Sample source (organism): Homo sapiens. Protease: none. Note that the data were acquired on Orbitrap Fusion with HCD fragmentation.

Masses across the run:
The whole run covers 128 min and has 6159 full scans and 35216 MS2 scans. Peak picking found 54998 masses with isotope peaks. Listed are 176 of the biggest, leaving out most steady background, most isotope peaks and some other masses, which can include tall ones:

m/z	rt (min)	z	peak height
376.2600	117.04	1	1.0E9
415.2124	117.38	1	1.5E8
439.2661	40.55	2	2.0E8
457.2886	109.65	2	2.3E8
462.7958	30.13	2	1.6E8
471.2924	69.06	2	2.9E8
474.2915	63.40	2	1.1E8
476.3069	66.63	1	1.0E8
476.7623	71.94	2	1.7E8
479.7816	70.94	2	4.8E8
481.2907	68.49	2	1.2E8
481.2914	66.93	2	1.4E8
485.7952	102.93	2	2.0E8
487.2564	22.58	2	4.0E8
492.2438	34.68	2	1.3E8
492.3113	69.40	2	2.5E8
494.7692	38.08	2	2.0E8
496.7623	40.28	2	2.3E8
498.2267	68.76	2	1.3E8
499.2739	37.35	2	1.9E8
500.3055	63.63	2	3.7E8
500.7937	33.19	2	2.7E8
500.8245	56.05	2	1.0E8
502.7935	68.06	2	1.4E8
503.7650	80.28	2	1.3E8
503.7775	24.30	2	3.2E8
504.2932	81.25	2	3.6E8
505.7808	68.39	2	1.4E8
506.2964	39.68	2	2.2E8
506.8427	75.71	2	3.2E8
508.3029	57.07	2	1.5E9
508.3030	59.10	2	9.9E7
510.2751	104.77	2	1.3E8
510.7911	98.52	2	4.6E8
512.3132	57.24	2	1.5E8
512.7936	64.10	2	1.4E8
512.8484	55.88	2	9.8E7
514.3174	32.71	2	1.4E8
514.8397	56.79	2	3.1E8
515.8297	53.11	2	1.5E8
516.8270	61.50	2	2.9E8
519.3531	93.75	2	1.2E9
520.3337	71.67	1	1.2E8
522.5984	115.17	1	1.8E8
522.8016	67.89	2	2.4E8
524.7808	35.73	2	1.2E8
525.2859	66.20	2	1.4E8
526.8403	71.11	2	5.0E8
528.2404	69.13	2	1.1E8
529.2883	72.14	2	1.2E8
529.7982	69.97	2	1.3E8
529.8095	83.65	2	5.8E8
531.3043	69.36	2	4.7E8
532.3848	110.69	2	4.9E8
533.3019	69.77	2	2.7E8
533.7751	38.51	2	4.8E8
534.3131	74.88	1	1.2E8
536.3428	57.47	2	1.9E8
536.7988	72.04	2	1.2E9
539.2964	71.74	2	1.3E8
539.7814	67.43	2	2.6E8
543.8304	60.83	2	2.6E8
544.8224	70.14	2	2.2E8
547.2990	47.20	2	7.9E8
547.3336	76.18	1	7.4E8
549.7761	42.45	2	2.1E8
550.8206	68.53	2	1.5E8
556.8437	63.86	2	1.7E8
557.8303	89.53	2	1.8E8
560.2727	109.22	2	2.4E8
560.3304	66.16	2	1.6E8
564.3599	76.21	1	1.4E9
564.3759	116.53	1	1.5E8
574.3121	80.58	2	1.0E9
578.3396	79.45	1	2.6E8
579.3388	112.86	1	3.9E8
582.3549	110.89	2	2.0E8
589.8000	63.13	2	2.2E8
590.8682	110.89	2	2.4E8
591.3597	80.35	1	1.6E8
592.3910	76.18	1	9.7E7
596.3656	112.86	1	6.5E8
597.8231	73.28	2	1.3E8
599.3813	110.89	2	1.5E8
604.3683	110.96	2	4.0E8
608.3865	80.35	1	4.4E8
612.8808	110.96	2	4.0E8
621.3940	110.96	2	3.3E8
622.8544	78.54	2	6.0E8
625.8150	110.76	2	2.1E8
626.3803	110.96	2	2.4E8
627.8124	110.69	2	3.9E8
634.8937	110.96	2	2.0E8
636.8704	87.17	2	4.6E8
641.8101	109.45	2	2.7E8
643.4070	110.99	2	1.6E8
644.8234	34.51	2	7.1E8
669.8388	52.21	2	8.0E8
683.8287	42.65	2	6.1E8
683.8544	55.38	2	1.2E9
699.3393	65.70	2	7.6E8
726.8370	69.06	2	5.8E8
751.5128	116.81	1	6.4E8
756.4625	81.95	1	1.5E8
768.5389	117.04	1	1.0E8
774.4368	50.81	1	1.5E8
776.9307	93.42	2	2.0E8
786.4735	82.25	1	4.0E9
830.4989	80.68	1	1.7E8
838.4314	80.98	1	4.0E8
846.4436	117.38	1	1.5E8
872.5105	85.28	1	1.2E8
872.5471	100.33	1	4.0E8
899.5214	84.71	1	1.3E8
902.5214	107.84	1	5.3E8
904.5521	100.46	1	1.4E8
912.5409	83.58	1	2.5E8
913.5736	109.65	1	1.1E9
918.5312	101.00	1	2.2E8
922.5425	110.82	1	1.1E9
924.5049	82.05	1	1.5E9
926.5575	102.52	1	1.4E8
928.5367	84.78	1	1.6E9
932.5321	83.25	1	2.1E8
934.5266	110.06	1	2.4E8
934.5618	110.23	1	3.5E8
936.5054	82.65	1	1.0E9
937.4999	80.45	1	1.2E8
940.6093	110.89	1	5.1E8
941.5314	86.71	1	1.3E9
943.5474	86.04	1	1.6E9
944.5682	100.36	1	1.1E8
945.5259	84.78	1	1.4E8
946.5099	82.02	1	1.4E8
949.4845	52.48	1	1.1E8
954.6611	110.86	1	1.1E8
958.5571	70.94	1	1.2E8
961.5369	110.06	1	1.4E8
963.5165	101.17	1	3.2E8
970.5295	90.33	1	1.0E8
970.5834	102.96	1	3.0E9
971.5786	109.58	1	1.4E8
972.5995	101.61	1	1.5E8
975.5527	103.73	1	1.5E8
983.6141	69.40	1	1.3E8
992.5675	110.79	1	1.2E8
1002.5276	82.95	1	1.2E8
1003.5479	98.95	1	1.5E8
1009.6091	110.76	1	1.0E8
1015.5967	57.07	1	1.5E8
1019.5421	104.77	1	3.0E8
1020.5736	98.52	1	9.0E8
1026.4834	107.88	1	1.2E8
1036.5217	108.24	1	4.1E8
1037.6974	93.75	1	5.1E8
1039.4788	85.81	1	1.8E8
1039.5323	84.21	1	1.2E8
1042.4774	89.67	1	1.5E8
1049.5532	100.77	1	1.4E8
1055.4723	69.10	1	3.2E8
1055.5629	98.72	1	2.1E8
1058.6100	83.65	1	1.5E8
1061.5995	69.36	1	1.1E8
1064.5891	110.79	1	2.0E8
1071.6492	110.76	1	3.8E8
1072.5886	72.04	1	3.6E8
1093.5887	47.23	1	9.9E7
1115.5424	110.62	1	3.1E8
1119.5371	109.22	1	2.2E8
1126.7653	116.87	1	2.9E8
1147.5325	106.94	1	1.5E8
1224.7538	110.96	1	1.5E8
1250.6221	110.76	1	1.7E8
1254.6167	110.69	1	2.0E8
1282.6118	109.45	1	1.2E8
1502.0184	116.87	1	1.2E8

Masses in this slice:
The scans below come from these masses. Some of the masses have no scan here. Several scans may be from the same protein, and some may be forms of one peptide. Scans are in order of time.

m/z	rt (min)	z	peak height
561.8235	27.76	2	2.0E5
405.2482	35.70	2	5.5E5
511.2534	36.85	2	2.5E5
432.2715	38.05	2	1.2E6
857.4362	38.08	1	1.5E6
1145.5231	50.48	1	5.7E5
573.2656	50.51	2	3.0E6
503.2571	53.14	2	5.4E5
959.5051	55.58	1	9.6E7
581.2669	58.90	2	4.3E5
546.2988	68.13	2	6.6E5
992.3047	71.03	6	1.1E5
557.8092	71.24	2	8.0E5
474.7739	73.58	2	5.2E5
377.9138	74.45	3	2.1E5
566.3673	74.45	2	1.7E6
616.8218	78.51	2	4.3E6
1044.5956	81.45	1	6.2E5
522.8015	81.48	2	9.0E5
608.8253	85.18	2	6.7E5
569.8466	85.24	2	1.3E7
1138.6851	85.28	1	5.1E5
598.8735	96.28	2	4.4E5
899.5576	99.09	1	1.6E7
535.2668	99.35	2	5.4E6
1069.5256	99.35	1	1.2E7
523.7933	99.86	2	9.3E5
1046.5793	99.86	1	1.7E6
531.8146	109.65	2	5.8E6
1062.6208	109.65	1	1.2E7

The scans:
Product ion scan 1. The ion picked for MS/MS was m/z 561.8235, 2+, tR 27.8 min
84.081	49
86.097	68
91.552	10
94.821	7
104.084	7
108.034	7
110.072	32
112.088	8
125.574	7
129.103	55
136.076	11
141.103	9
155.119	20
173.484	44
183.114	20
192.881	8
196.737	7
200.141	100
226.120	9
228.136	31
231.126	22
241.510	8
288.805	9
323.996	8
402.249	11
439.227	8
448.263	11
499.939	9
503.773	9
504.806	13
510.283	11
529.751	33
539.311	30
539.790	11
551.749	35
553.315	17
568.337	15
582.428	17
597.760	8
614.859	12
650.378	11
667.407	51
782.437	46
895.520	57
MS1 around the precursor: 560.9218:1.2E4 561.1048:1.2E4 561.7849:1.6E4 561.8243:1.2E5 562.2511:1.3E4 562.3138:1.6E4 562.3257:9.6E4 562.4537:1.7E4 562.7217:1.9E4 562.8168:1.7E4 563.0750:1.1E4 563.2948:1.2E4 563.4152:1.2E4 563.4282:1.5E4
Likeliest peptide: NILDKHRQV
ID confidence: secure, 99%
Source protein: DNA (cytosine-5)-methyltransferase 1 (DNMT1, P26358)
Peak assignments: a2 = 200.141 | immonium L/I = 86.097 | y7 = 895.520 | y5 = 667.407 | immonium K-NH3 = 84.081 | y6 = 782.437 | immonium H = 110.072 | b2 = 228.136 | y4 = 539.311 | parent-NH3(2+) = 553.315 | y8(2+) = 504.806 | y5-NH3 = 650.378 | y3 = 402.249 | y7(2+) = 448.263 | immonium R-NH3 = 112.088 | b4-NH3 = 439.227

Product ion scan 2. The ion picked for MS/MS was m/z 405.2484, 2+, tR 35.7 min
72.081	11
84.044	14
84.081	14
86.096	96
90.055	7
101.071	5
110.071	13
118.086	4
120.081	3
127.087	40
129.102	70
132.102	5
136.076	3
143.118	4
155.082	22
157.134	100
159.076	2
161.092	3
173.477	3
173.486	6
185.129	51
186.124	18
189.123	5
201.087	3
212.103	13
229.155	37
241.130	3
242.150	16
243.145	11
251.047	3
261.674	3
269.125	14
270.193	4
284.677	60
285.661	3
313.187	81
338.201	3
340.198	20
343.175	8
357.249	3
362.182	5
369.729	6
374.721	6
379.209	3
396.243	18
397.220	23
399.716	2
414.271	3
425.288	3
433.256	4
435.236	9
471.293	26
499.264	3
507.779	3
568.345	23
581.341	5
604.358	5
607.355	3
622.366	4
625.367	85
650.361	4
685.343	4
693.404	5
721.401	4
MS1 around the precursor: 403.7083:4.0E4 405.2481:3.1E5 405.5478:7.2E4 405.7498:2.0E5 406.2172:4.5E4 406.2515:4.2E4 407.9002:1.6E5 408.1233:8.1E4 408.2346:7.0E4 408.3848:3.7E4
Likeliest peptide: ALGPGGKPL
ID confidence: secure, 99%
Source protein: Elastin (ELN, P15502)
Peak assignments: a2 = 157.134 | immonium L/I = 86.096 | y7 = 625.367 | y7(2+) = 313.187 | y6(2+) = 284.677 | b2 = 185.129 | internal GP-CO = 127.087 | y2 = 229.155 | y5 = 471.293 | y6 = 568.345 | internal GP = 155.082 | internal PGGK = 340.198 | internal GK = 186.124 | parent-H2O(2+) = 396.243 | b3 = 242.150 | immonium K-NH3 = 84.081 | internal GPGG = 269.125 | internal GPG = 212.103 | internal GGK = 243.145 | b6-H2O = 435.236 | y8(2+) = 369.729 | b7 = 581.341 | y1 = 132.102 | y4 = 414.271 | y3 = 357.249

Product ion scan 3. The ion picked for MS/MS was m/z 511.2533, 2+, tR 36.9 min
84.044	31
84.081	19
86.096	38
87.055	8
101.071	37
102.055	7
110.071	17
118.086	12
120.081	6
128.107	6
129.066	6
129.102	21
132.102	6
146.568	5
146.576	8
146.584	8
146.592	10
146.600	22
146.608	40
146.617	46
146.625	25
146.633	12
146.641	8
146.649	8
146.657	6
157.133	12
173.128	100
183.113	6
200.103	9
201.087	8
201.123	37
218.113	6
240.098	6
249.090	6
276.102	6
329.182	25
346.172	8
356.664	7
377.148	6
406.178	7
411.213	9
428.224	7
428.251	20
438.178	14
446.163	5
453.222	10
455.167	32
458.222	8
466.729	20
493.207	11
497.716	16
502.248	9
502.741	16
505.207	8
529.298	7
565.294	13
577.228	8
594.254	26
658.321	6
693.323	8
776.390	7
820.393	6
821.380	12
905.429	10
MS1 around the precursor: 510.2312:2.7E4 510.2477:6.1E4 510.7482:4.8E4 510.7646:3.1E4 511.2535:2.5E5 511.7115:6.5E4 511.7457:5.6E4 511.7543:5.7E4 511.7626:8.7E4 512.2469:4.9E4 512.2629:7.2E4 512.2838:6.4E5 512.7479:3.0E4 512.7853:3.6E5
Likeliest peptide: SLQVTM(ox)QQA
ID confidence: secure, 99%
Source protein: PC4 and SFRS1-interacting protein (PSIP1, O75475)
Peak assignments: a2 = 173.128 | immonium L/I = 86.096 | immonium Q = 101.071 | b2 = 201.123 | immonium Q-NH3 = 84.044 | y5 = 594.254 | b3 = 329.182 | b4 = 428.251 | parent-NH3(2+) = 502.741 | y7 = 821.380 | y4 = 493.207 | y2-H2O = 200.103 | parent-H2O(2+) = 502.248 | y2-NH3 = 201.087 | internal TM(ox)QQ = 505.207 | y3 = 346.172 | y6 = 693.323 | y5-NH3 = 577.228 | b5 = 529.298 | internal TM(ox)Q = 377.148 | b2-H2O = 183.113 | y2 = 218.113 | b6-H2O = 658.321

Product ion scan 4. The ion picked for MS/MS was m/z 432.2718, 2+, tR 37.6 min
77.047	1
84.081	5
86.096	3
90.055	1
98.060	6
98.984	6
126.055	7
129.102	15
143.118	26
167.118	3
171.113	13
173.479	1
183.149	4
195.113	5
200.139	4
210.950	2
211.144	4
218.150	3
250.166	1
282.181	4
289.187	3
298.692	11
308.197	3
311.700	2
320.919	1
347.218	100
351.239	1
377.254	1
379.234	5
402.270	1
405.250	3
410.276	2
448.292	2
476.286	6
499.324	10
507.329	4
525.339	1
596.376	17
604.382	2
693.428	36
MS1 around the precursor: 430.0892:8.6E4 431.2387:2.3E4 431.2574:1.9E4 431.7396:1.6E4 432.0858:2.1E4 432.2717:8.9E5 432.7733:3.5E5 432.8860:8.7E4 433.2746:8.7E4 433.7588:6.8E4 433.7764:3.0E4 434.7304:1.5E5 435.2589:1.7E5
Likeliest peptide: AVPPPLAKA
ID confidence: secure, 99%
Source protein: DNA (cytosine-5)-methyltransferase 1 (DNMT1, P26358)
Peak assignments: y7(2+) = 347.218 | y7 = 693.428 | a2 = 143.118 | y6 = 596.376 | b2 = 171.113 | y6(2+) = 298.692 | y5 = 499.324 | internal PPPLA = 476.286 | b8-NH3(2+) = 379.234 | internal PP = 195.113 | immonium K-NH3 = 84.081 | internal PL = 211.144 | y2-H2O = 200.139 | internal PL-CO = 183.149 | internal PPLAK = 507.329 | internal PLA = 282.181 | internal PPL = 308.197 | y2 = 218.150 | y3 = 289.187 | immonium L/I = 86.096 | internal PPPL = 405.250 | internal PP-CO = 167.118 | internal PLAK = 410.276 | internal PPPLAK = 604.382 | y5(2+) = 250.166 | y4 = 402.270 | y1 = 90.055

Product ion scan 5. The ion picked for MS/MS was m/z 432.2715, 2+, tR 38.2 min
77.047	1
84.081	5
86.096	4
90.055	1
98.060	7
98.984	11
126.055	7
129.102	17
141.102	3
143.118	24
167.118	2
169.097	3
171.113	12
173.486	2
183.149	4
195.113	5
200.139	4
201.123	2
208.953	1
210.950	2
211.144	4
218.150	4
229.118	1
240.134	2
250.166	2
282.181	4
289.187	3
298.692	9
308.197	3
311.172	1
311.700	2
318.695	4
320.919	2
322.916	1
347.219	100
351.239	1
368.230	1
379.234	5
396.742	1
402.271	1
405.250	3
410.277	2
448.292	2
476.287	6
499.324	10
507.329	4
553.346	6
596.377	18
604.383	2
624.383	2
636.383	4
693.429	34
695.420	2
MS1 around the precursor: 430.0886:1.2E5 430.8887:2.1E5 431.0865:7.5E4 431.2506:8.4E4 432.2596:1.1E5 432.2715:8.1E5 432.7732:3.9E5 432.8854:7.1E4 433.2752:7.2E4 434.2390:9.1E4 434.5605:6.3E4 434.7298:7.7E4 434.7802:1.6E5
The same precursor as scan 4. The peaks in common include that scan's y3, y4, y5, y5(2+), y6, y6(2+), y7 and y7(2+).
Likeliest peptide: AVPPPLAKA
ID confidence: secure, 99%
Source protein: DNA (cytosine-5)-methyltransferase 1 (DNMT1, P26358)
Peak assignments: y7(2+) = 347.219 | y7 = 693.429 | a2 = 143.118 | y6 = 596.377 | b2 = 171.113 | y5 = 499.324 | y6(2+) = 298.692 | internal PPPLA = 476.287 | b8-NH3(2+) = 379.234 | internal PP = 195.113 | immonium K-NH3 = 84.081 | y2-H2O = 200.139 | internal PL = 211.144 | y2 = 218.150 | immonium L/I = 86.096 | internal PL-CO = 183.149 | internal PLA = 282.181 | internal PPLAK = 507.329 | internal PPL = 308.197 | y3 = 289.187 | internal PPPL = 405.250 | internal PP-CO = 167.118 | y2-NH3 = 201.123 | internal PPPLAK = 604.383 | y5(2+) = 250.166 | internal PLAK = 410.277 | y4 = 402.271 | y1 = 90.055

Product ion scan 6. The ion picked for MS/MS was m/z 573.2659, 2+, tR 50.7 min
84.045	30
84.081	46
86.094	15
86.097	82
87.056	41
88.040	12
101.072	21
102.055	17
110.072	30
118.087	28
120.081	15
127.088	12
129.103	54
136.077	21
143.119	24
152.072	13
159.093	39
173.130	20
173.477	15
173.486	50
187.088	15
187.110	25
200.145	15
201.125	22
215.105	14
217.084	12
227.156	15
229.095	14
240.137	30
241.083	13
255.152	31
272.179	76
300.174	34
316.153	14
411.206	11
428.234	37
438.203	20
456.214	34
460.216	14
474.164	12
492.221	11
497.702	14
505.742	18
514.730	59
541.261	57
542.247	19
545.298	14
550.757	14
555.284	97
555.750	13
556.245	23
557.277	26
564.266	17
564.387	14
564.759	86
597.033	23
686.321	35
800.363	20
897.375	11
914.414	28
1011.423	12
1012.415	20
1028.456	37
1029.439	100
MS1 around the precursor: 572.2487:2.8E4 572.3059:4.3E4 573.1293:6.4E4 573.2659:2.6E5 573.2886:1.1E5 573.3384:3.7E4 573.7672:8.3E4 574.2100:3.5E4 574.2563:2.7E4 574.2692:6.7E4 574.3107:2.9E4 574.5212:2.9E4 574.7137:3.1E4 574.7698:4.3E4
Likeliest peptide: WIQEENNNV
ID confidence: secure, 99%
Source protein: RecQ-mediated genome instability protein 1 (RMI1, Q9H9A7)
Peak assignments: parent-NH3(2+) = 564.759 | immonium L/I = 86.097 | a2 = 272.179 | immonium N = 87.056 | immonium W = 159.093 | b8 = 1028.456 | b3 = 428.234 | b5 = 686.321 | b2 = 300.174 | immonium E-H2O = 84.045 | b7 = 914.414 | y1 = 118.087 | b4 = 557.277 | immonium Q = 101.072 | b6 = 800.363 | immonium E = 102.055 | parent-H2O(2+) = 564.266 | y4 = 460.216 | y2-NH3 = 215.105 | b8-NH3 = 1011.423 | b7-NH3 = 897.375 | b3-NH3 = 411.206

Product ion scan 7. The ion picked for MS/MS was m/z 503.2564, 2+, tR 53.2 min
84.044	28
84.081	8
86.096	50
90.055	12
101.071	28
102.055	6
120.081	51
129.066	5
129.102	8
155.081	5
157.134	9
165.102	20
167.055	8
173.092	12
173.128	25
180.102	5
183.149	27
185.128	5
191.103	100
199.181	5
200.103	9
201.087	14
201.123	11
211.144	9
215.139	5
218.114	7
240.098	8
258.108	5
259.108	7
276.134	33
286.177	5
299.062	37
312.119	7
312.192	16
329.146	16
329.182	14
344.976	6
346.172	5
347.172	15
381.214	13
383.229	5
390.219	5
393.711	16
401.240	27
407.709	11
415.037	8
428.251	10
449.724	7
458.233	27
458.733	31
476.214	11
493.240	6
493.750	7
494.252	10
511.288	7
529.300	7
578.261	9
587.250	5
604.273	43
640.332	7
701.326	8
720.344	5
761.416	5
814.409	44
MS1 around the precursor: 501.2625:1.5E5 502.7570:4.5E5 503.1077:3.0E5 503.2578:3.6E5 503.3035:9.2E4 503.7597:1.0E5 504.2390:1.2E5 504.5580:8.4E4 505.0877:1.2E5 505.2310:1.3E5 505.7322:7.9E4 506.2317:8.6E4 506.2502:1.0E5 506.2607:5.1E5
Against scan 3, this peptide measures about 15.99 Da lighter. Recurring here: that scan's b2, b3, b4, b5, y2 and y3. Shifted by that mass: that scan's y5 to 578.261.
Likeliest peptide: SLQVTMQQA
ID confidence: secure, 99%
Source protein: PC4 and SFRS1-interacting protein (PSIP1, O75475)
Peak assignments: immonium L/I = 86.096 | immonium Q = 101.071 | immonium Q-NH3 = 84.044 | a2 = 173.128 | y3-NH3 = 329.146 | y2-NH3 = 201.087 | b3 = 329.182 | y1 = 90.055 | b2 = 201.123 | parent-H2O(2+) = 494.252 | b4 = 428.251 | y5 = 578.261 | y2-H2O = 200.103 | y2 = 218.114 | b5-H2O = 511.288 | b5 = 529.300 | y3 = 346.172
Likely co-fragmented peptide: FQAEQPITA (2+), giving y2 = 191.103 | b2 = 276.134 | b3 = 347.172 | y4 = 401.240 | b4 = 476.214 | b5 = 604.273 | b6 = 701.326 | b7 = 814.409

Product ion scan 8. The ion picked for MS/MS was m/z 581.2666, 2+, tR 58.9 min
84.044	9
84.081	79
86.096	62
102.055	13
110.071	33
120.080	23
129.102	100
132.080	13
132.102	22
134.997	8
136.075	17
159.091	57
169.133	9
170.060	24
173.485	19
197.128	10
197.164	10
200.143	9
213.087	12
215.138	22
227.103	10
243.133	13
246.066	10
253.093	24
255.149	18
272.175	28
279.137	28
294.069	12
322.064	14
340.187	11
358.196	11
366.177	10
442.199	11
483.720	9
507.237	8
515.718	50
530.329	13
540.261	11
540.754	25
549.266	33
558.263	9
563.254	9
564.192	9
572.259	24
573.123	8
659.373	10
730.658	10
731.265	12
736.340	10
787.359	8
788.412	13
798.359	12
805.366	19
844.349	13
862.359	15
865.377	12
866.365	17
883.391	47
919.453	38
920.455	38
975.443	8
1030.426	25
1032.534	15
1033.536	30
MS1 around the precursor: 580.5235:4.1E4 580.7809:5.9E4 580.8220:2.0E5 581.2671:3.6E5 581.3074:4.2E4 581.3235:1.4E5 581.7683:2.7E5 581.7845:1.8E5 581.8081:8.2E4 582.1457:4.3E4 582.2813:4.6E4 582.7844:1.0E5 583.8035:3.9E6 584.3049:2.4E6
Likeliest peptide: WLDHTTEM(ox)L
ID confidence: secure, 99%
Source protein: Paraneoplastic antigen-like protein 6A (PNMA6A, P0CW24)
Peak assignments: immonium L/I = 86.096 | immonium W = 159.091 | b8(2+) = 515.718 | b7 = 883.391 | parent-CH4SO(2+) = 549.266 | immonium H = 110.071 | y2 = 279.137 | a2 = 272.175 | b8 = 1030.426 | parent-H2O(2+) = 572.259 | y1 = 132.102 | y2-CH4SO = 215.138 | y7 = 862.359 | immonium E = 102.055 | y7-H2O = 844.349 | b7-H2O = 865.377 | y7-CH4SO = 798.359 | b7(2+) = 442.199 | b6-H2O = 736.340 | internal LDH = 366.177 | immonium E-H2O = 84.044 | y8 = 975.443

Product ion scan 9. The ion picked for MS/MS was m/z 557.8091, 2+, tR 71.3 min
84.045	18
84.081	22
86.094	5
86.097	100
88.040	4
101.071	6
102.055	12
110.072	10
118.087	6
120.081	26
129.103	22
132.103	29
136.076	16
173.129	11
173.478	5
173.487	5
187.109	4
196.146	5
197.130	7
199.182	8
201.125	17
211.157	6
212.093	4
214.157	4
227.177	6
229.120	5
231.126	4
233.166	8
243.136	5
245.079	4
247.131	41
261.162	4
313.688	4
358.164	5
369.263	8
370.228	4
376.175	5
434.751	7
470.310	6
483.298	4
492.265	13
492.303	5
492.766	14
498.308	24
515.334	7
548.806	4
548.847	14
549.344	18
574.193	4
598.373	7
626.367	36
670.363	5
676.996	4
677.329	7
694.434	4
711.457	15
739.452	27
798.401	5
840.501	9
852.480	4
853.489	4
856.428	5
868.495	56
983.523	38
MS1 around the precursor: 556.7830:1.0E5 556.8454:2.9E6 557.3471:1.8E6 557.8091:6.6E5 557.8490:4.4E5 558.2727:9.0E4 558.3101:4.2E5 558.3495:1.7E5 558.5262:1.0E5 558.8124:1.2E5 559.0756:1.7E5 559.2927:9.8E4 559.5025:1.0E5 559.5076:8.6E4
Likeliest peptide: RVLEQLEDL
ID confidence: secure, 99%
Source protein: DNA (cytosine-5)-methyltransferase 1 (DNMT1, P26358)
Peak assignments: immonium L/I = 86.097 | b7 = 868.495 | y2 = 247.131 | b8 = 983.523 | b5 = 626.367 | y1 = 132.103 | b6 = 739.452 | b4 = 498.308 | immonium E-H2O = 84.045 | a6 = 711.457 | b8(2+) isotope = 492.766 | b8(2+) = 492.265 | immonium E = 102.055 | a7 = 840.501 | b3 = 369.263 | a5 = 598.373 | b7(2+) = 434.751 | immonium Q = 101.071 | a4 = 470.310 | y2-H2O = 229.120 | internal LE = 243.136 | y3-H2O = 358.164 | y3 = 376.175 | internal ED = 245.079 | b5(2+) = 313.688 | b6(2+) = 370.228 | immonium D = 88.040 | parent-H2O(2+) = 548.806

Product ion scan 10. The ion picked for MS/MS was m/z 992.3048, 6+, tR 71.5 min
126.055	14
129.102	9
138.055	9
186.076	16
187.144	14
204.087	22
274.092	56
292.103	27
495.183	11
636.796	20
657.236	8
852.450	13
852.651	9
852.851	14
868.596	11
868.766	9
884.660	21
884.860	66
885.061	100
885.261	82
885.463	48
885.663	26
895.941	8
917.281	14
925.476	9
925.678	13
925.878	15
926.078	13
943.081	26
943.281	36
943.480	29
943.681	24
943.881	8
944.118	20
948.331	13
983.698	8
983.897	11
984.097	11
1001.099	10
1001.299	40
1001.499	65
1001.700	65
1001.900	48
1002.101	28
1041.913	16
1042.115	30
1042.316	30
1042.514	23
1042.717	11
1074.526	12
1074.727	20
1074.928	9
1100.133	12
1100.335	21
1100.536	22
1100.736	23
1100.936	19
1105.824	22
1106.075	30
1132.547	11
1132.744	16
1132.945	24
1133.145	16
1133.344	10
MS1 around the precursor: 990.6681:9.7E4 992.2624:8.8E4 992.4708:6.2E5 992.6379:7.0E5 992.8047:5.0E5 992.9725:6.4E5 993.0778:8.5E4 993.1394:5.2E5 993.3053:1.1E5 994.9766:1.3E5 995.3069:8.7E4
Likeliest peptide: unknown

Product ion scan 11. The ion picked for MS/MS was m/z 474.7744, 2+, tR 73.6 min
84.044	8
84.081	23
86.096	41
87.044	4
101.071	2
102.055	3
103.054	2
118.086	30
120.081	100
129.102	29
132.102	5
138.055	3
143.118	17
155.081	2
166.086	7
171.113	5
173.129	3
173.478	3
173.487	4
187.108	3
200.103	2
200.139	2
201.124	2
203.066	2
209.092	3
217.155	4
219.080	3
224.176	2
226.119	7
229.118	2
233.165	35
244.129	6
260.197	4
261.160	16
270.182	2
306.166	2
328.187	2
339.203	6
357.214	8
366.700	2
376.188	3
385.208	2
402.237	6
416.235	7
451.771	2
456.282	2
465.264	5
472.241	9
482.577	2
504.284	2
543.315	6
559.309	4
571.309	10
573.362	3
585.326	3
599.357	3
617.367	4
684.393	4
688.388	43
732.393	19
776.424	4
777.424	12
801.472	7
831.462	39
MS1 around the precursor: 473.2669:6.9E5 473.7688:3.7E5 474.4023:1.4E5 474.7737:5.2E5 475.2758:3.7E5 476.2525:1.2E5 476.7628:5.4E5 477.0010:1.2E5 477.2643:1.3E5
Likeliest peptide: FLDKLDVV
ID confidence: secure, 99%
Source protein: 26S proteasome non-ATPase regulatory subunit 3 (PSMD3, O43242)
Peak assignments: immonium F = 120.081 | y6 = 688.388 | immonium L/I = 86.096 | b7 = 831.462 | a2 = 233.165 | y1 = 118.086 | immonium K-NH3 = 84.081 | b6 = 732.393 | b2 = 261.160 | internal DKLD = 472.241 | internal LDK = 357.214 | y7 = 801.472 | b7(2+) = 416.235 | b4-NH3(2+) = 244.129 | y2 = 217.155 | b5 = 617.367 | b5-H2O = 599.357 | b3 = 376.188 | y5 = 573.362 | b4 = 504.284 | b6(2+) = 366.700 | internal LD = 229.118 | internal KLDV = 456.282 | internal LDV = 328.187 | internal LD-CO = 201.124

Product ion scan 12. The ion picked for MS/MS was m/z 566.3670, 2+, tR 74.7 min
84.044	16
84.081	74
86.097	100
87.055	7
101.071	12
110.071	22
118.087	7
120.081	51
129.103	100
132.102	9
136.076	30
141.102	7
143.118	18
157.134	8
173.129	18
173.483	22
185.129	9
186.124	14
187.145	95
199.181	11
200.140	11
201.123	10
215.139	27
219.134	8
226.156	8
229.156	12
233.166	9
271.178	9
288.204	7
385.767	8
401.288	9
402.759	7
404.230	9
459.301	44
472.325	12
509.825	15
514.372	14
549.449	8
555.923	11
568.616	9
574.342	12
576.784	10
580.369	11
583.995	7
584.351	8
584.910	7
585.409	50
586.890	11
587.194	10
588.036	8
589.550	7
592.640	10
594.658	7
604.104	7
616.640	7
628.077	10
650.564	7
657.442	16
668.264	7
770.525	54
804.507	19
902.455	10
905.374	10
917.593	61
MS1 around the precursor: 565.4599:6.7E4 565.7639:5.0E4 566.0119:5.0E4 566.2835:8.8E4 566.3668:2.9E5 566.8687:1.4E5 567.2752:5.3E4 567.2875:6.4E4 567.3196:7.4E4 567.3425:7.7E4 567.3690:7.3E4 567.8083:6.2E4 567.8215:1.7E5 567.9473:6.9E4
Likeliest peptide: TLFGKAILRI
ID confidence: secure, 99%
Source protein: Sphingosine-1-phosphate phosphatase 1 (SGPP1, Q9BX95)
Peak assignments: immonium L/I = 86.097 | a2 = 187.145 | immonium K-NH3 = 84.081 | y8 = 917.593 | y7 = 770.525 | immonium F = 120.081 | y5 = 585.409 | y8(2+) = 459.301 | b2 = 215.139 | internal GK = 186.124 | y4 = 514.372 | internal KA = 200.140 | internal FGKA = 404.230 | y2-NH3 = 271.178 | y1 = 132.102 | internal AI = 185.129 | y3 = 401.288 | y7(2+) = 385.767 | internal AI-CO = 157.134 | y2 = 288.204

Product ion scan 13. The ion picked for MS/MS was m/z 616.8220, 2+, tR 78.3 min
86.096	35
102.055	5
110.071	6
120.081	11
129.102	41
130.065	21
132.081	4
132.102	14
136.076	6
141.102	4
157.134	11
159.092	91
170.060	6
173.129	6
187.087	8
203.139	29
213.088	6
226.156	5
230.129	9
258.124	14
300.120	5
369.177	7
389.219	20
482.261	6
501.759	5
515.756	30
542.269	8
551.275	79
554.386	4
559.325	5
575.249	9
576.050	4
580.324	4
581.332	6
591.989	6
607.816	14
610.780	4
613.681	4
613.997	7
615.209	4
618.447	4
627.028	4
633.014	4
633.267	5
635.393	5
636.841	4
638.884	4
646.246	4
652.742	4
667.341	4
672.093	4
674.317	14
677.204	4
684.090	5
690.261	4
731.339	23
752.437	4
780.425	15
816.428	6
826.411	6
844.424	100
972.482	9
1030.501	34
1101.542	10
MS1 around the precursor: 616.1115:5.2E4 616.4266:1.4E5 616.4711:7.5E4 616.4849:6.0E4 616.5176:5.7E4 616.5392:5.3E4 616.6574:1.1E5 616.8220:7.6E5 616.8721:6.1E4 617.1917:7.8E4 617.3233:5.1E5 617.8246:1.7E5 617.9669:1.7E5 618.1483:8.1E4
Likeliest peptide: KM(ox)SPDVGIWAI
ID confidence: secure, 99%
Source protein: E3 ubiquitin-protein ligase TRIM4 (TRIM4, Q9C037)
Peak assignments: b8 = 844.424 | immonium W = 159.092 | b10(2+) = 551.275 | immonium L/I = 86.096 | b9 = 1030.501 | b9(2+) = 515.756 | y2 = 203.139 | b7 = 731.339 | y3 = 389.219 | b8-CH4SO = 780.425 | b2-H2O = 258.124 | parent-H2O(2+) = 607.816 | b6 = 674.317 | y1 = 132.102 | b10 = 1101.542 | b5 = 575.249 | b10-H2O(2+) = 542.269 | internal PDVG = 369.177 | internal PD = 213.088 | b8-H2O = 826.411 | internal PDVGI = 482.261 | a8 = 816.428 | y5 = 559.325 | internal SPD = 300.120 | b7-CH4SO = 667.341

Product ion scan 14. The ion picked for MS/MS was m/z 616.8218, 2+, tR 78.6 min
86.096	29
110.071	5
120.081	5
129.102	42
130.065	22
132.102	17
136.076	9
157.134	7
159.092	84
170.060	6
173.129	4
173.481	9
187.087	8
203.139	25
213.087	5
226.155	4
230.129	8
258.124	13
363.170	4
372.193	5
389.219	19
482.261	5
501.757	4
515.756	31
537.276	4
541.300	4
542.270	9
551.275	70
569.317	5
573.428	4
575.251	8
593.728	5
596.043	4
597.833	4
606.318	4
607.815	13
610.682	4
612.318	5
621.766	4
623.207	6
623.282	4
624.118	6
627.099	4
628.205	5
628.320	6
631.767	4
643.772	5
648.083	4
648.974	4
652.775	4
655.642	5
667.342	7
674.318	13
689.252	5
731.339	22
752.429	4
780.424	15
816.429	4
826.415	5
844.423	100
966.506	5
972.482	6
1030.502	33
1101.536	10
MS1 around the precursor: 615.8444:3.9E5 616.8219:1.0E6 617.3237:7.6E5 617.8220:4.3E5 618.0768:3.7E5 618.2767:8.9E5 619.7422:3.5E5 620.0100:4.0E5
The same precursor as scan 13 and at about the same time. Shared peaks include scan 13's b8, b9, b9(2+), b10, b10(2+), y1, y2 and y3.
Likeliest peptide: KM(ox)SPDVGIWAI
ID confidence: secure, 99%
Source protein: E3 ubiquitin-protein ligase TRIM4 (TRIM4, Q9C037)
Peak assignments: b8 = 844.423 | immonium W = 159.092 | b10(2+) = 551.275 | b9 = 1030.502 | b9(2+) = 515.756 | immonium L/I = 86.096 | y2 = 203.139 | b7 = 731.339 | y3 = 389.219 | y1 = 132.102 | b8-CH4SO = 780.424 | b6 = 674.318 | b2-H2O = 258.124 | parent-H2O(2+) = 607.815 | b10 = 1101.536 | b10-H2O(2+) = 542.270 | b5 = 575.251 | b7-CH4SO = 667.342 | internal PD = 213.087 | b8-H2O = 826.415 | internal PDVGI = 482.261 | b9-CH4SO = 966.506 | a8 = 816.429 | b3 = 363.170

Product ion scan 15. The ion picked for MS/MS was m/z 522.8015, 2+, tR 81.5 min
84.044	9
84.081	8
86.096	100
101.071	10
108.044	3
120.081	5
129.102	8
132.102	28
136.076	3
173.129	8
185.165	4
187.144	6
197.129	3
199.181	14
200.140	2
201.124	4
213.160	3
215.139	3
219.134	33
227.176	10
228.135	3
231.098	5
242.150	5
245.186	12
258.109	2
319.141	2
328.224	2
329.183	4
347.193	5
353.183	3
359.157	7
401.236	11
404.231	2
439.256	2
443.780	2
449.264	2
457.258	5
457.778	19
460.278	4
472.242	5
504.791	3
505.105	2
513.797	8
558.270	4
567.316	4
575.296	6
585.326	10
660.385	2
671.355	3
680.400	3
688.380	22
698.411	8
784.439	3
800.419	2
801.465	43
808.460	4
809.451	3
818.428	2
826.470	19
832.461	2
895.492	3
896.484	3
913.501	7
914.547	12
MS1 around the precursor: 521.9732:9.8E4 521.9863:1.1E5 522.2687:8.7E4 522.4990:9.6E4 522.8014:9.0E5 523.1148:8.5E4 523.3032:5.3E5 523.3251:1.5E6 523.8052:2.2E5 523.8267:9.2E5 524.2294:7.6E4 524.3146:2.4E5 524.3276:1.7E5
Likeliest peptide: LLTEQLQSL
ID confidence: secure, 99%
Source protein: Sperm-associated antigen 5 (SPAG5, Q96R06)
Peak assignments: immonium L/I = 86.096 | y2 = 219.134 | y1 = 132.102 | b7 = 826.470 | a2 = 199.181 | b5 = 585.326 | b2 = 227.176 | immonium Q = 101.071 | immonium E-H2O = 84.044 | b6 = 698.411 | parent-H2O(2+) = 513.797 | internal TEQ = 359.157 | b8 = 913.501 | internal LT-CO = 187.144 | y3 = 347.193 | internal LTEQ = 472.242 | internal QL = 242.150 | internal TE = 231.098 | y4 = 460.278 | y3-H2O = 329.183 | y2-H2O = 201.124 | b7-H2O = 808.460 | b5-H2O = 567.316 | b8-H2O = 895.492 | internal LT = 215.139 | b6-H2O = 680.400 | internal LT-H2O = 197.129 | b4-H2O = 439.256 | b3 = 328.224 | y7-H2O = 800.419 | y7 = 818.428 | internal EQ = 258.109
Likely co-fragmented peptide: KQFGNILIL (2+), giving y2 = 245.186 | b3 = 404.231 | b5 = 575.296 | b6 = 688.380 | b7 = 801.465 | b8 = 914.547

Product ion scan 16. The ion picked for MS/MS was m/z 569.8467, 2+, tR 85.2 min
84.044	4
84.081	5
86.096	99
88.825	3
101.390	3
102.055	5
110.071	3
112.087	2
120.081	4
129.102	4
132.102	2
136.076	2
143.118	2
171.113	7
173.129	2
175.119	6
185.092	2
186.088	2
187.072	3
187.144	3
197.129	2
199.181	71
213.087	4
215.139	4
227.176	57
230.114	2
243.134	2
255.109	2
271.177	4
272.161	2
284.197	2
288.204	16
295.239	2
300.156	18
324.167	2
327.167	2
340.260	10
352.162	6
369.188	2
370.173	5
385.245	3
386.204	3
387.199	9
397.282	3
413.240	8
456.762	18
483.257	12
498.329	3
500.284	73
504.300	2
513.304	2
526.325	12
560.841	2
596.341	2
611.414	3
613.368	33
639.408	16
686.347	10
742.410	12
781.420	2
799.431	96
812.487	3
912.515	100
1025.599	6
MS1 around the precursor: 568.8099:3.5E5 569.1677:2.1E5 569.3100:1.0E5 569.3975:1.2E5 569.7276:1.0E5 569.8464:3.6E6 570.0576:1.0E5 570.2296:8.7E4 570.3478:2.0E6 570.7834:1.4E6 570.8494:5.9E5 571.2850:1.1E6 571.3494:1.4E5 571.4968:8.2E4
Likeliest peptide: LLLGEIPDRL
ID confidence: secure, 99%
Source protein: 26S proteasome non-ATPase regulatory subunit 3 (PSMD3, O43242)
Peak assignments: y8 = 912.515 | immonium L/I = 86.096 | y7 = 799.431 | y4 = 500.284 | a2 = 199.181 | b2 = 227.176 | y5 = 613.368 | internal LGE = 300.156 | y8(2+) = 456.762 | y2 = 288.204 | b6 = 639.408 | y6 = 742.410 | y4-NH3 = 483.257 | b5 = 526.325 | b3 = 340.260 | internal LLGE = 413.240 | internal LG = 171.113 | y9 = 1025.599 | immonium E = 102.055 | internal PD = 213.087 | y2-NH3 = 271.177 | immonium E-H2O = 84.044 | internal EI-CO = 215.139 | internal GE = 187.072 | b4 = 397.282 | a5 = 498.329 | a6 = 611.414 | y3-NH3 = 386.204 | y7-H2O = 781.420 | internal LLG = 284.197 | y9(2+) = 513.304 | parent-H2O(2+) = 560.841 | y1 = 132.102 | internal EI = 243.134 | internal PDR = 369.188 | internal PD-CO = 185.092 | b9(2+) = 504.300 | y5-NH3 = 596.341 | internal LG-CO = 143.118 | immonium R-NH3 = 112.087

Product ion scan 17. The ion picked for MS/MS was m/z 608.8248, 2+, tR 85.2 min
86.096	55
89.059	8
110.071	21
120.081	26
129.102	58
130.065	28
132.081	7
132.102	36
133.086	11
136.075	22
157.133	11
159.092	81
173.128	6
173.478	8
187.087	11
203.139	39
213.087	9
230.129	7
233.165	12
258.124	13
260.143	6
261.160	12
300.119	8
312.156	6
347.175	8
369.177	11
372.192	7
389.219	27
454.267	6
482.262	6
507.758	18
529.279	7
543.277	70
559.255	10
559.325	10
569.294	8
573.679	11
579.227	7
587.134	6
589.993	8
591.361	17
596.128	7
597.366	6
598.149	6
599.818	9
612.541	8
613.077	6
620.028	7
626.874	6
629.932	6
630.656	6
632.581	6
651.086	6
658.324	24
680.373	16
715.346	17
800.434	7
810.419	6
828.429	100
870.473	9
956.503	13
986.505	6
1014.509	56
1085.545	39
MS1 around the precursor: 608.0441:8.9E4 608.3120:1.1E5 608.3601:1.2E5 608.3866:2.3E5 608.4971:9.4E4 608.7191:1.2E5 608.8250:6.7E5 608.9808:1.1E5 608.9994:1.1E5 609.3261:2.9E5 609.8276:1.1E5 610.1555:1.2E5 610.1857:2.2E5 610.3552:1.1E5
Compared with scan 14, the neutral mass is about 15.99 Da lighter. The peaks in common include that scan's y1, y2 and y3. Moved by the same mass: that scan's b3 to 347.175, b5 to 559.255, b6 to 658.324, b7 to 715.346, b8 to 828.429.
Likeliest peptide: KMSPDVGIWAI
ID confidence: secure, 99%
Source protein: E3 ubiquitin-protein ligase TRIM4 (TRIM4, Q9C037)
Peak assignments: b8 = 828.429 | immonium W = 159.092 | b10(2+) = 543.277 | b9 = 1014.509 | immonium L/I = 86.096 | b10 = 1085.545 | y2 = 203.139 | y1 = 132.102 | y3 = 389.219 | b6 = 658.324 | b9(2+) = 507.758 | b7 = 715.346 | internal WA = 258.124 | internal PDVG = 369.177 | y5 = 559.325 | b5 = 559.255 | y8 = 870.473 | internal PD = 213.087 | parent-H2O(2+) = 599.818 | internal SPD = 300.119 | b3 = 347.175 | internal WA-CO = 230.129 | a8 = 800.434 | b8-H2O = 810.419 | internal PDVGI = 482.262 | internal PDV = 312.156 | b2 = 260.143

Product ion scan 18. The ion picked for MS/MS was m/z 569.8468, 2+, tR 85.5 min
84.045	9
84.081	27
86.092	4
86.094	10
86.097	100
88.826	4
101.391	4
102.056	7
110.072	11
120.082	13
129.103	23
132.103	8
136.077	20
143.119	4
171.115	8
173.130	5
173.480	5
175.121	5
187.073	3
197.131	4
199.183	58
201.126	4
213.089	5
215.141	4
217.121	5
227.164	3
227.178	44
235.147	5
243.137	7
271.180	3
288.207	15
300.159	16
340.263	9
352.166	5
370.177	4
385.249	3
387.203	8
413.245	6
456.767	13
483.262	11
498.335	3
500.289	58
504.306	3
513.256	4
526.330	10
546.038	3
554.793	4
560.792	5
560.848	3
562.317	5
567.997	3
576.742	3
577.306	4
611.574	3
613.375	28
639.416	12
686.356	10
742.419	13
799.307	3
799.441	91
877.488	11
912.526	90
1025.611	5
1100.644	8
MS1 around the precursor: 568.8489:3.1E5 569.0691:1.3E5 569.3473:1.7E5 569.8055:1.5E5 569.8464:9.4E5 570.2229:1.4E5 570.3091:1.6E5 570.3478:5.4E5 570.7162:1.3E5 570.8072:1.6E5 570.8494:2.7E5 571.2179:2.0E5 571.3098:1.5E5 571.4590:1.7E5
Same precursor as scan 16 and at about the same time. Shared peaks include scan 16's y2, y4, y5, y6, y7, y8, y8(2+) and y9.
Likeliest peptide: LLLGEIPDRL
ID confidence: secure, 99%
Source protein: 26S proteasome non-ATPase regulatory subunit 3 (PSMD3, O43242)
Peak assignments: immonium L/I = 86.097 | y7 = 799.441 | y8 = 912.526 | y4 = 500.289 | a2 = 199.183 | b2 = 227.178 | y5 = 613.375 | internal LGE = 300.159 | y2 = 288.207 | y8(2+) = 456.767 | y6 = 742.419 | b6 = 639.416 | y4-NH3 = 483.262 | b5 = 526.330 | immonium E-H2O = 84.045 | b3 = 340.263 | y1 = 132.103 | internal LG = 171.115 | internal EI = 243.137 | immonium E = 102.056 | internal LLGE = 413.245 | y9 = 1025.611 | internal PD = 213.089 | internal EI-CO = 215.141 | internal LG-CO = 143.119 | b9(2+) = 504.306 | y2-NH3 = 271.180 | a5 = 498.335 | internal GE = 187.073 | parent-H2O(2+) = 560.848

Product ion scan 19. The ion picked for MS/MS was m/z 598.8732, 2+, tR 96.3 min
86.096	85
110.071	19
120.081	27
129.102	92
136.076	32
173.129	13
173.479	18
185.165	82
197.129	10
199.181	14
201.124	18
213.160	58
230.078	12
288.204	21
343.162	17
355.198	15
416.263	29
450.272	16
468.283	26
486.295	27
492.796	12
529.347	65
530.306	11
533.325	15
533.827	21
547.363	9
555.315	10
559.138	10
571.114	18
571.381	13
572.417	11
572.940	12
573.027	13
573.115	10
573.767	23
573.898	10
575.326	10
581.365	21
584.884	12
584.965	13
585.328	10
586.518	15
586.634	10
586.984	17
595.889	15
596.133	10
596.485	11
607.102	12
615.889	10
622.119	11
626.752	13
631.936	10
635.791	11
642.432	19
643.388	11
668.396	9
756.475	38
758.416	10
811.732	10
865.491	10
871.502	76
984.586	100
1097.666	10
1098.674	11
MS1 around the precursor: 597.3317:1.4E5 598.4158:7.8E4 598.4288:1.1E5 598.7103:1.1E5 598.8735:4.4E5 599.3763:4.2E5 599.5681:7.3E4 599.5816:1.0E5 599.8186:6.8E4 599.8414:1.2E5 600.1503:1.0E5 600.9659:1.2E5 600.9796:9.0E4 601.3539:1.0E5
Likeliest peptide: VLLDNILQRI
ID confidence: secure, 99%
Source protein: Alpha-1,6-mannosylglycoprotein 6-beta-N-acetylglucosaminyltransferase A (MGAT5, Q09328)
Peak assignments: y8 = 984.586 | immonium L/I = 86.096 | a2 = 185.165 | y7 = 871.502 | y4 = 529.347 | b2 = 213.160 | y6 = 756.475 | y3 = 416.263 | y2 = 288.204 | b9(2+) isotope = 533.827 | y5 = 642.432 | internal LDN = 343.162 | b9(2+) = 533.325 | internal DN = 230.078 | y8(2+) = 492.796 | y9 isotope = 1098.674 | y9 = 1097.666 | b5 = 555.315 | b6 = 668.396

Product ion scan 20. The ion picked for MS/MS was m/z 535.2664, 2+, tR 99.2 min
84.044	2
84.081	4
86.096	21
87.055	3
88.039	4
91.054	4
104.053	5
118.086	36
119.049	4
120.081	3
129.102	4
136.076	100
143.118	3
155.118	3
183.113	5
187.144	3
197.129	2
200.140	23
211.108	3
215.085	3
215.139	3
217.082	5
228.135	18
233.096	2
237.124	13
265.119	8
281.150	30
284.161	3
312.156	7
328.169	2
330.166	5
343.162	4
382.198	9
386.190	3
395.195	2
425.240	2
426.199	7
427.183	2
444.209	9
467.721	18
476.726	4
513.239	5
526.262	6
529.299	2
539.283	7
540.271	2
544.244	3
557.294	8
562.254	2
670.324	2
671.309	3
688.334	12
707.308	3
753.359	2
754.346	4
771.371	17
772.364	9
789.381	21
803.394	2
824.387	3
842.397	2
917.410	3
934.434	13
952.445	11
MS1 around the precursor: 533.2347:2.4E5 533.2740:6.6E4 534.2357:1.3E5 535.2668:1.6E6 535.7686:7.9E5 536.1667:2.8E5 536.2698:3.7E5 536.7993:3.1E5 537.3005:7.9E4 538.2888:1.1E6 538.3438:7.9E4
Likeliest peptide: NLDTLMTYV
ID confidence: secure, 99%
Source protein: Neuroligin-4, X-linked (NLGN4X, Q8N0W4)
Peak assignments: immonium Y = 136.076 | y1 = 118.086 | y2 = 281.150 | a2 = 200.140 | b7 = 789.381 | immonium L/I = 86.096 | b2 = 228.135 | b7-H2O = 771.371 | internal TY-CO = 237.124 | b8-H2O = 934.434 | b6 = 688.334 | b8 = 952.445 | y3 = 382.198 | b4 = 444.209 | b5 = 557.294 | internal TY = 265.119 | b5-H2O = 539.283 | internal LDT-H2O = 312.156 | b4-H2O = 426.199 | parent-H2O(2+) = 526.262 | internal DT = 217.082 | y4 = 513.239 | immonium M = 104.053 | internal LDT = 330.166 | immonium D = 88.039 | b3 = 343.162 | y7-H2O = 824.387 | b6-NH3 = 671.309 | a1 = 87.055 | internal TL-CO = 187.144 | b2-NH3 = 211.108 | internal MT-H2O = 215.085 | internal TL = 215.139 | internal MT = 233.096 | b4-NH3 = 427.183 | a5 = 529.299 | b6-H2O = 670.324 | y7 = 842.397 | internal TL-H2O = 197.129 | b5-NH3 = 540.271

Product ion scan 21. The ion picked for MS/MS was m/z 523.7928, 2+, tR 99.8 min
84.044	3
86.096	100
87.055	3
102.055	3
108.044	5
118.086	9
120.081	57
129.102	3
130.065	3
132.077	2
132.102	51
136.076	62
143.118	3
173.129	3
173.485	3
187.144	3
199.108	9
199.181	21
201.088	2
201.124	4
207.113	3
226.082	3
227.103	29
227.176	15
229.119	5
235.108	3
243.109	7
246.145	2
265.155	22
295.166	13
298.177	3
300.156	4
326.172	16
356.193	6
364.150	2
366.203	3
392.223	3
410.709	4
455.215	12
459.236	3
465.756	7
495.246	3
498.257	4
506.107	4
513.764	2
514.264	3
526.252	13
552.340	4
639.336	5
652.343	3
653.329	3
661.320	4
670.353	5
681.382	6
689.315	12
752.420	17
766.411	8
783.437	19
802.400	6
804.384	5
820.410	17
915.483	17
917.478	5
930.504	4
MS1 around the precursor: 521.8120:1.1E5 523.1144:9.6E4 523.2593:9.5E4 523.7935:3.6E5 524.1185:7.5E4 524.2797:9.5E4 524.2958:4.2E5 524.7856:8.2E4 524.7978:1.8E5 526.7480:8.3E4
Likeliest peptide: LLPEVEAYL
ID confidence: secure, 99%
Source protein: 26S proteasome non-ATPase regulatory subunit 3 (PSMD3, O43242)
Peak assignments: immonium L/I = 86.096 | immonium Y = 136.076 | y1 = 132.102 | internal PE = 227.103 | a2 = 199.181 | b7 = 752.420 | b8 = 915.483 | y7 = 820.410 | internal PEV = 326.172 | b2 = 227.176 | y2 = 295.166 | internal PEVEA = 526.252 | internal PEVEAY = 689.315 | internal PEVE = 455.215 | internal PE-CO = 199.108 | y7-H2O = 802.400 | b6 = 681.382 | internal EV = 229.119 | internal EV-CO = 201.124 | b5 = 552.340 | internal VEA = 300.156 | internal AY-CO = 207.113 | y4 = 495.246 | internal AY = 235.108 | y3 = 366.203 | immonium E-H2O = 84.044 | immonium E = 102.055 | internal EA = 201.088 | internal EAY = 364.150

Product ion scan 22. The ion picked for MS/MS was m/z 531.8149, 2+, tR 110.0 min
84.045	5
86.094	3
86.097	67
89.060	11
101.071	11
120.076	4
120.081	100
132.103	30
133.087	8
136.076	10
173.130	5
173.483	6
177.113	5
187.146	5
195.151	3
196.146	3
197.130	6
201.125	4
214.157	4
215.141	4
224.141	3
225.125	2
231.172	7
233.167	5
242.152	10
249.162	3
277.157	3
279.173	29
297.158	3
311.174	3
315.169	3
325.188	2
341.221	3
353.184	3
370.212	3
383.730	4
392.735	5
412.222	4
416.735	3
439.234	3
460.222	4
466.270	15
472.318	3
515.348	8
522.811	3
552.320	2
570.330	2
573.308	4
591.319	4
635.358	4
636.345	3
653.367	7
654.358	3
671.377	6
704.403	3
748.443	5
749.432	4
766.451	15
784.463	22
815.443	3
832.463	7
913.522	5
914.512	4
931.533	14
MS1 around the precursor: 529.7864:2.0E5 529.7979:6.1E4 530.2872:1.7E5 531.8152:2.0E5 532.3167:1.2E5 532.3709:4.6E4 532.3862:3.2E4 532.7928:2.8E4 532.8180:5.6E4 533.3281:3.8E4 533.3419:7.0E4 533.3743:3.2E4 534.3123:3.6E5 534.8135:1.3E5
Likeliest peptide: QLQSLTLFL
ID confidence: secure, 99%
Source protein: Sperm-associated antigen 5 (SPAG5, Q96R06)
Peak assignments: immonium F = 120.081 | immonium L/I = 86.097 | y1 = 132.103 | y2 = 279.173 | b7 = 784.463 | b7-H2O = 766.451 | b8 = 931.533 | a1 = 101.071 | b2 = 242.152 | b6-H2O = 653.367 | internal LT-H2O = 197.130 | b6 = 671.377 | internal SL-CO = 173.130 | internal LT-CO = 187.146 | immonium Q-NH3 = 84.045 | b8-H2O = 913.522 | a2 = 214.157 | b8-NH3 = 914.512 | internal LT = 215.141 | internal SL = 201.125 | b3 = 370.212 | parent-H2O(2+) = 522.811 | b4-H2O = 439.234 | b3-NH3 = 353.184 | b2-H2O = 224.141 | b5 = 570.330 | b5-H2O = 552.320 | b2-NH3 = 225.125
Likely co-fragmented peptide: YLNSILQVL (2+), giving y2 = 231.172 | b2 = 277.157 | y4 = 472.318 | b5 = 591.319 | b6 = 704.403 | b7 = 832.463

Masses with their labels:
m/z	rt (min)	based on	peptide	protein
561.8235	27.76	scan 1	NILDKHRQV	DNMT1
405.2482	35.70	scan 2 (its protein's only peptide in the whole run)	ALGPGGKPL	ELN (rests on one peptide)
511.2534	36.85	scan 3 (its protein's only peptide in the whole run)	SLQVTM(ox)QQA	PSIP1 (rests on one peptide)
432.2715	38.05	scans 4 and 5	AVPPPLAKA	DNMT1
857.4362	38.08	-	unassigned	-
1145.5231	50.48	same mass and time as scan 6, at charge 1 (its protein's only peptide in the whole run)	WIQEENNNV	RMI1 (rests on one peptide)
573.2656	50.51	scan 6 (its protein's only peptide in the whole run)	WIQEENNNV	RMI1 (rests on one peptide)
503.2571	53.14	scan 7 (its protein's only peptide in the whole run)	SLQVTMQQA	PSIP1 (rests on one peptide)
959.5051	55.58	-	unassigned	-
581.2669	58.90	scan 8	WLDHTTEM(ox)L	PNMA6A
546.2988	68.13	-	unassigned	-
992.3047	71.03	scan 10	unassigned	-
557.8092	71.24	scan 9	RVLEQLEDL	DNMT1
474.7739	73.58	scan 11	FLDKLDVV	PSMD3
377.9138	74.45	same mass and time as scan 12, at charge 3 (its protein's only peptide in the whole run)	TLFGKAILRI	SGPP1 (rests on one peptide)
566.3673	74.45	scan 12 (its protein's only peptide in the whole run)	TLFGKAILRI	SGPP1 (rests on one peptide)
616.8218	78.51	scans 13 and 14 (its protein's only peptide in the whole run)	KM(ox)SPDVGIWAI	TRIM4 (rests on one peptide)
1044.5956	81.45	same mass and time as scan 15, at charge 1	LLTEQLQSL	SPAG5
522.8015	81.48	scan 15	LLTEQLQSL	SPAG5
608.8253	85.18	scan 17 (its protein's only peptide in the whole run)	KMSPDVGIWAI	TRIM4 (rests on one peptide)
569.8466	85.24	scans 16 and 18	LLLGEIPDRL	PSMD3
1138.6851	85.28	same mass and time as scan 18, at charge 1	LLLGEIPDRL	PSMD3
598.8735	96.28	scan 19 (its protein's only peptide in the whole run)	VLLDNILQRI	MGAT5 (rests on one peptide)
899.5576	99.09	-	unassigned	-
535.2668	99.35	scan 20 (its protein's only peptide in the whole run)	NLDTLMTYV	NLGN4X (rests on one peptide)
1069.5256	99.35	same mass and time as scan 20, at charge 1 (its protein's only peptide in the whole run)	NLDTLMTYV	NLGN4X (rests on one peptide)
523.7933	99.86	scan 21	LLPEVEAYL	PSMD3
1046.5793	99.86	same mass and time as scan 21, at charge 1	LLPEVEAYL	PSMD3
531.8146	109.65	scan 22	QLQSLTLFL	SPAG5
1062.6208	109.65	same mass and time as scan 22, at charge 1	QLQSLTLFL	SPAG5

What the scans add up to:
- Scans 1, 4, 5 and 9: 3 peptides of DNA (cytosine-5)-methyltransferase 1 (DNMT1, P26358). These scans cover residues 909-917, 1568-1576 and 1579-1587 of its 1616 residues.
- Scans 11, 16, 18 and 21: 3 peptides of 26S proteasome non-ATPase regulatory subunit 3 (PSMD3, O43242). These scans cover residues 159-167, 220-227 and 337-346 of its 534 residues.
- Scans 15 and 22: 2 peptides of Sperm-associated antigen 5 (SPAG5, Q96R06). These scans cover residues 876-888 of its 1193 residues.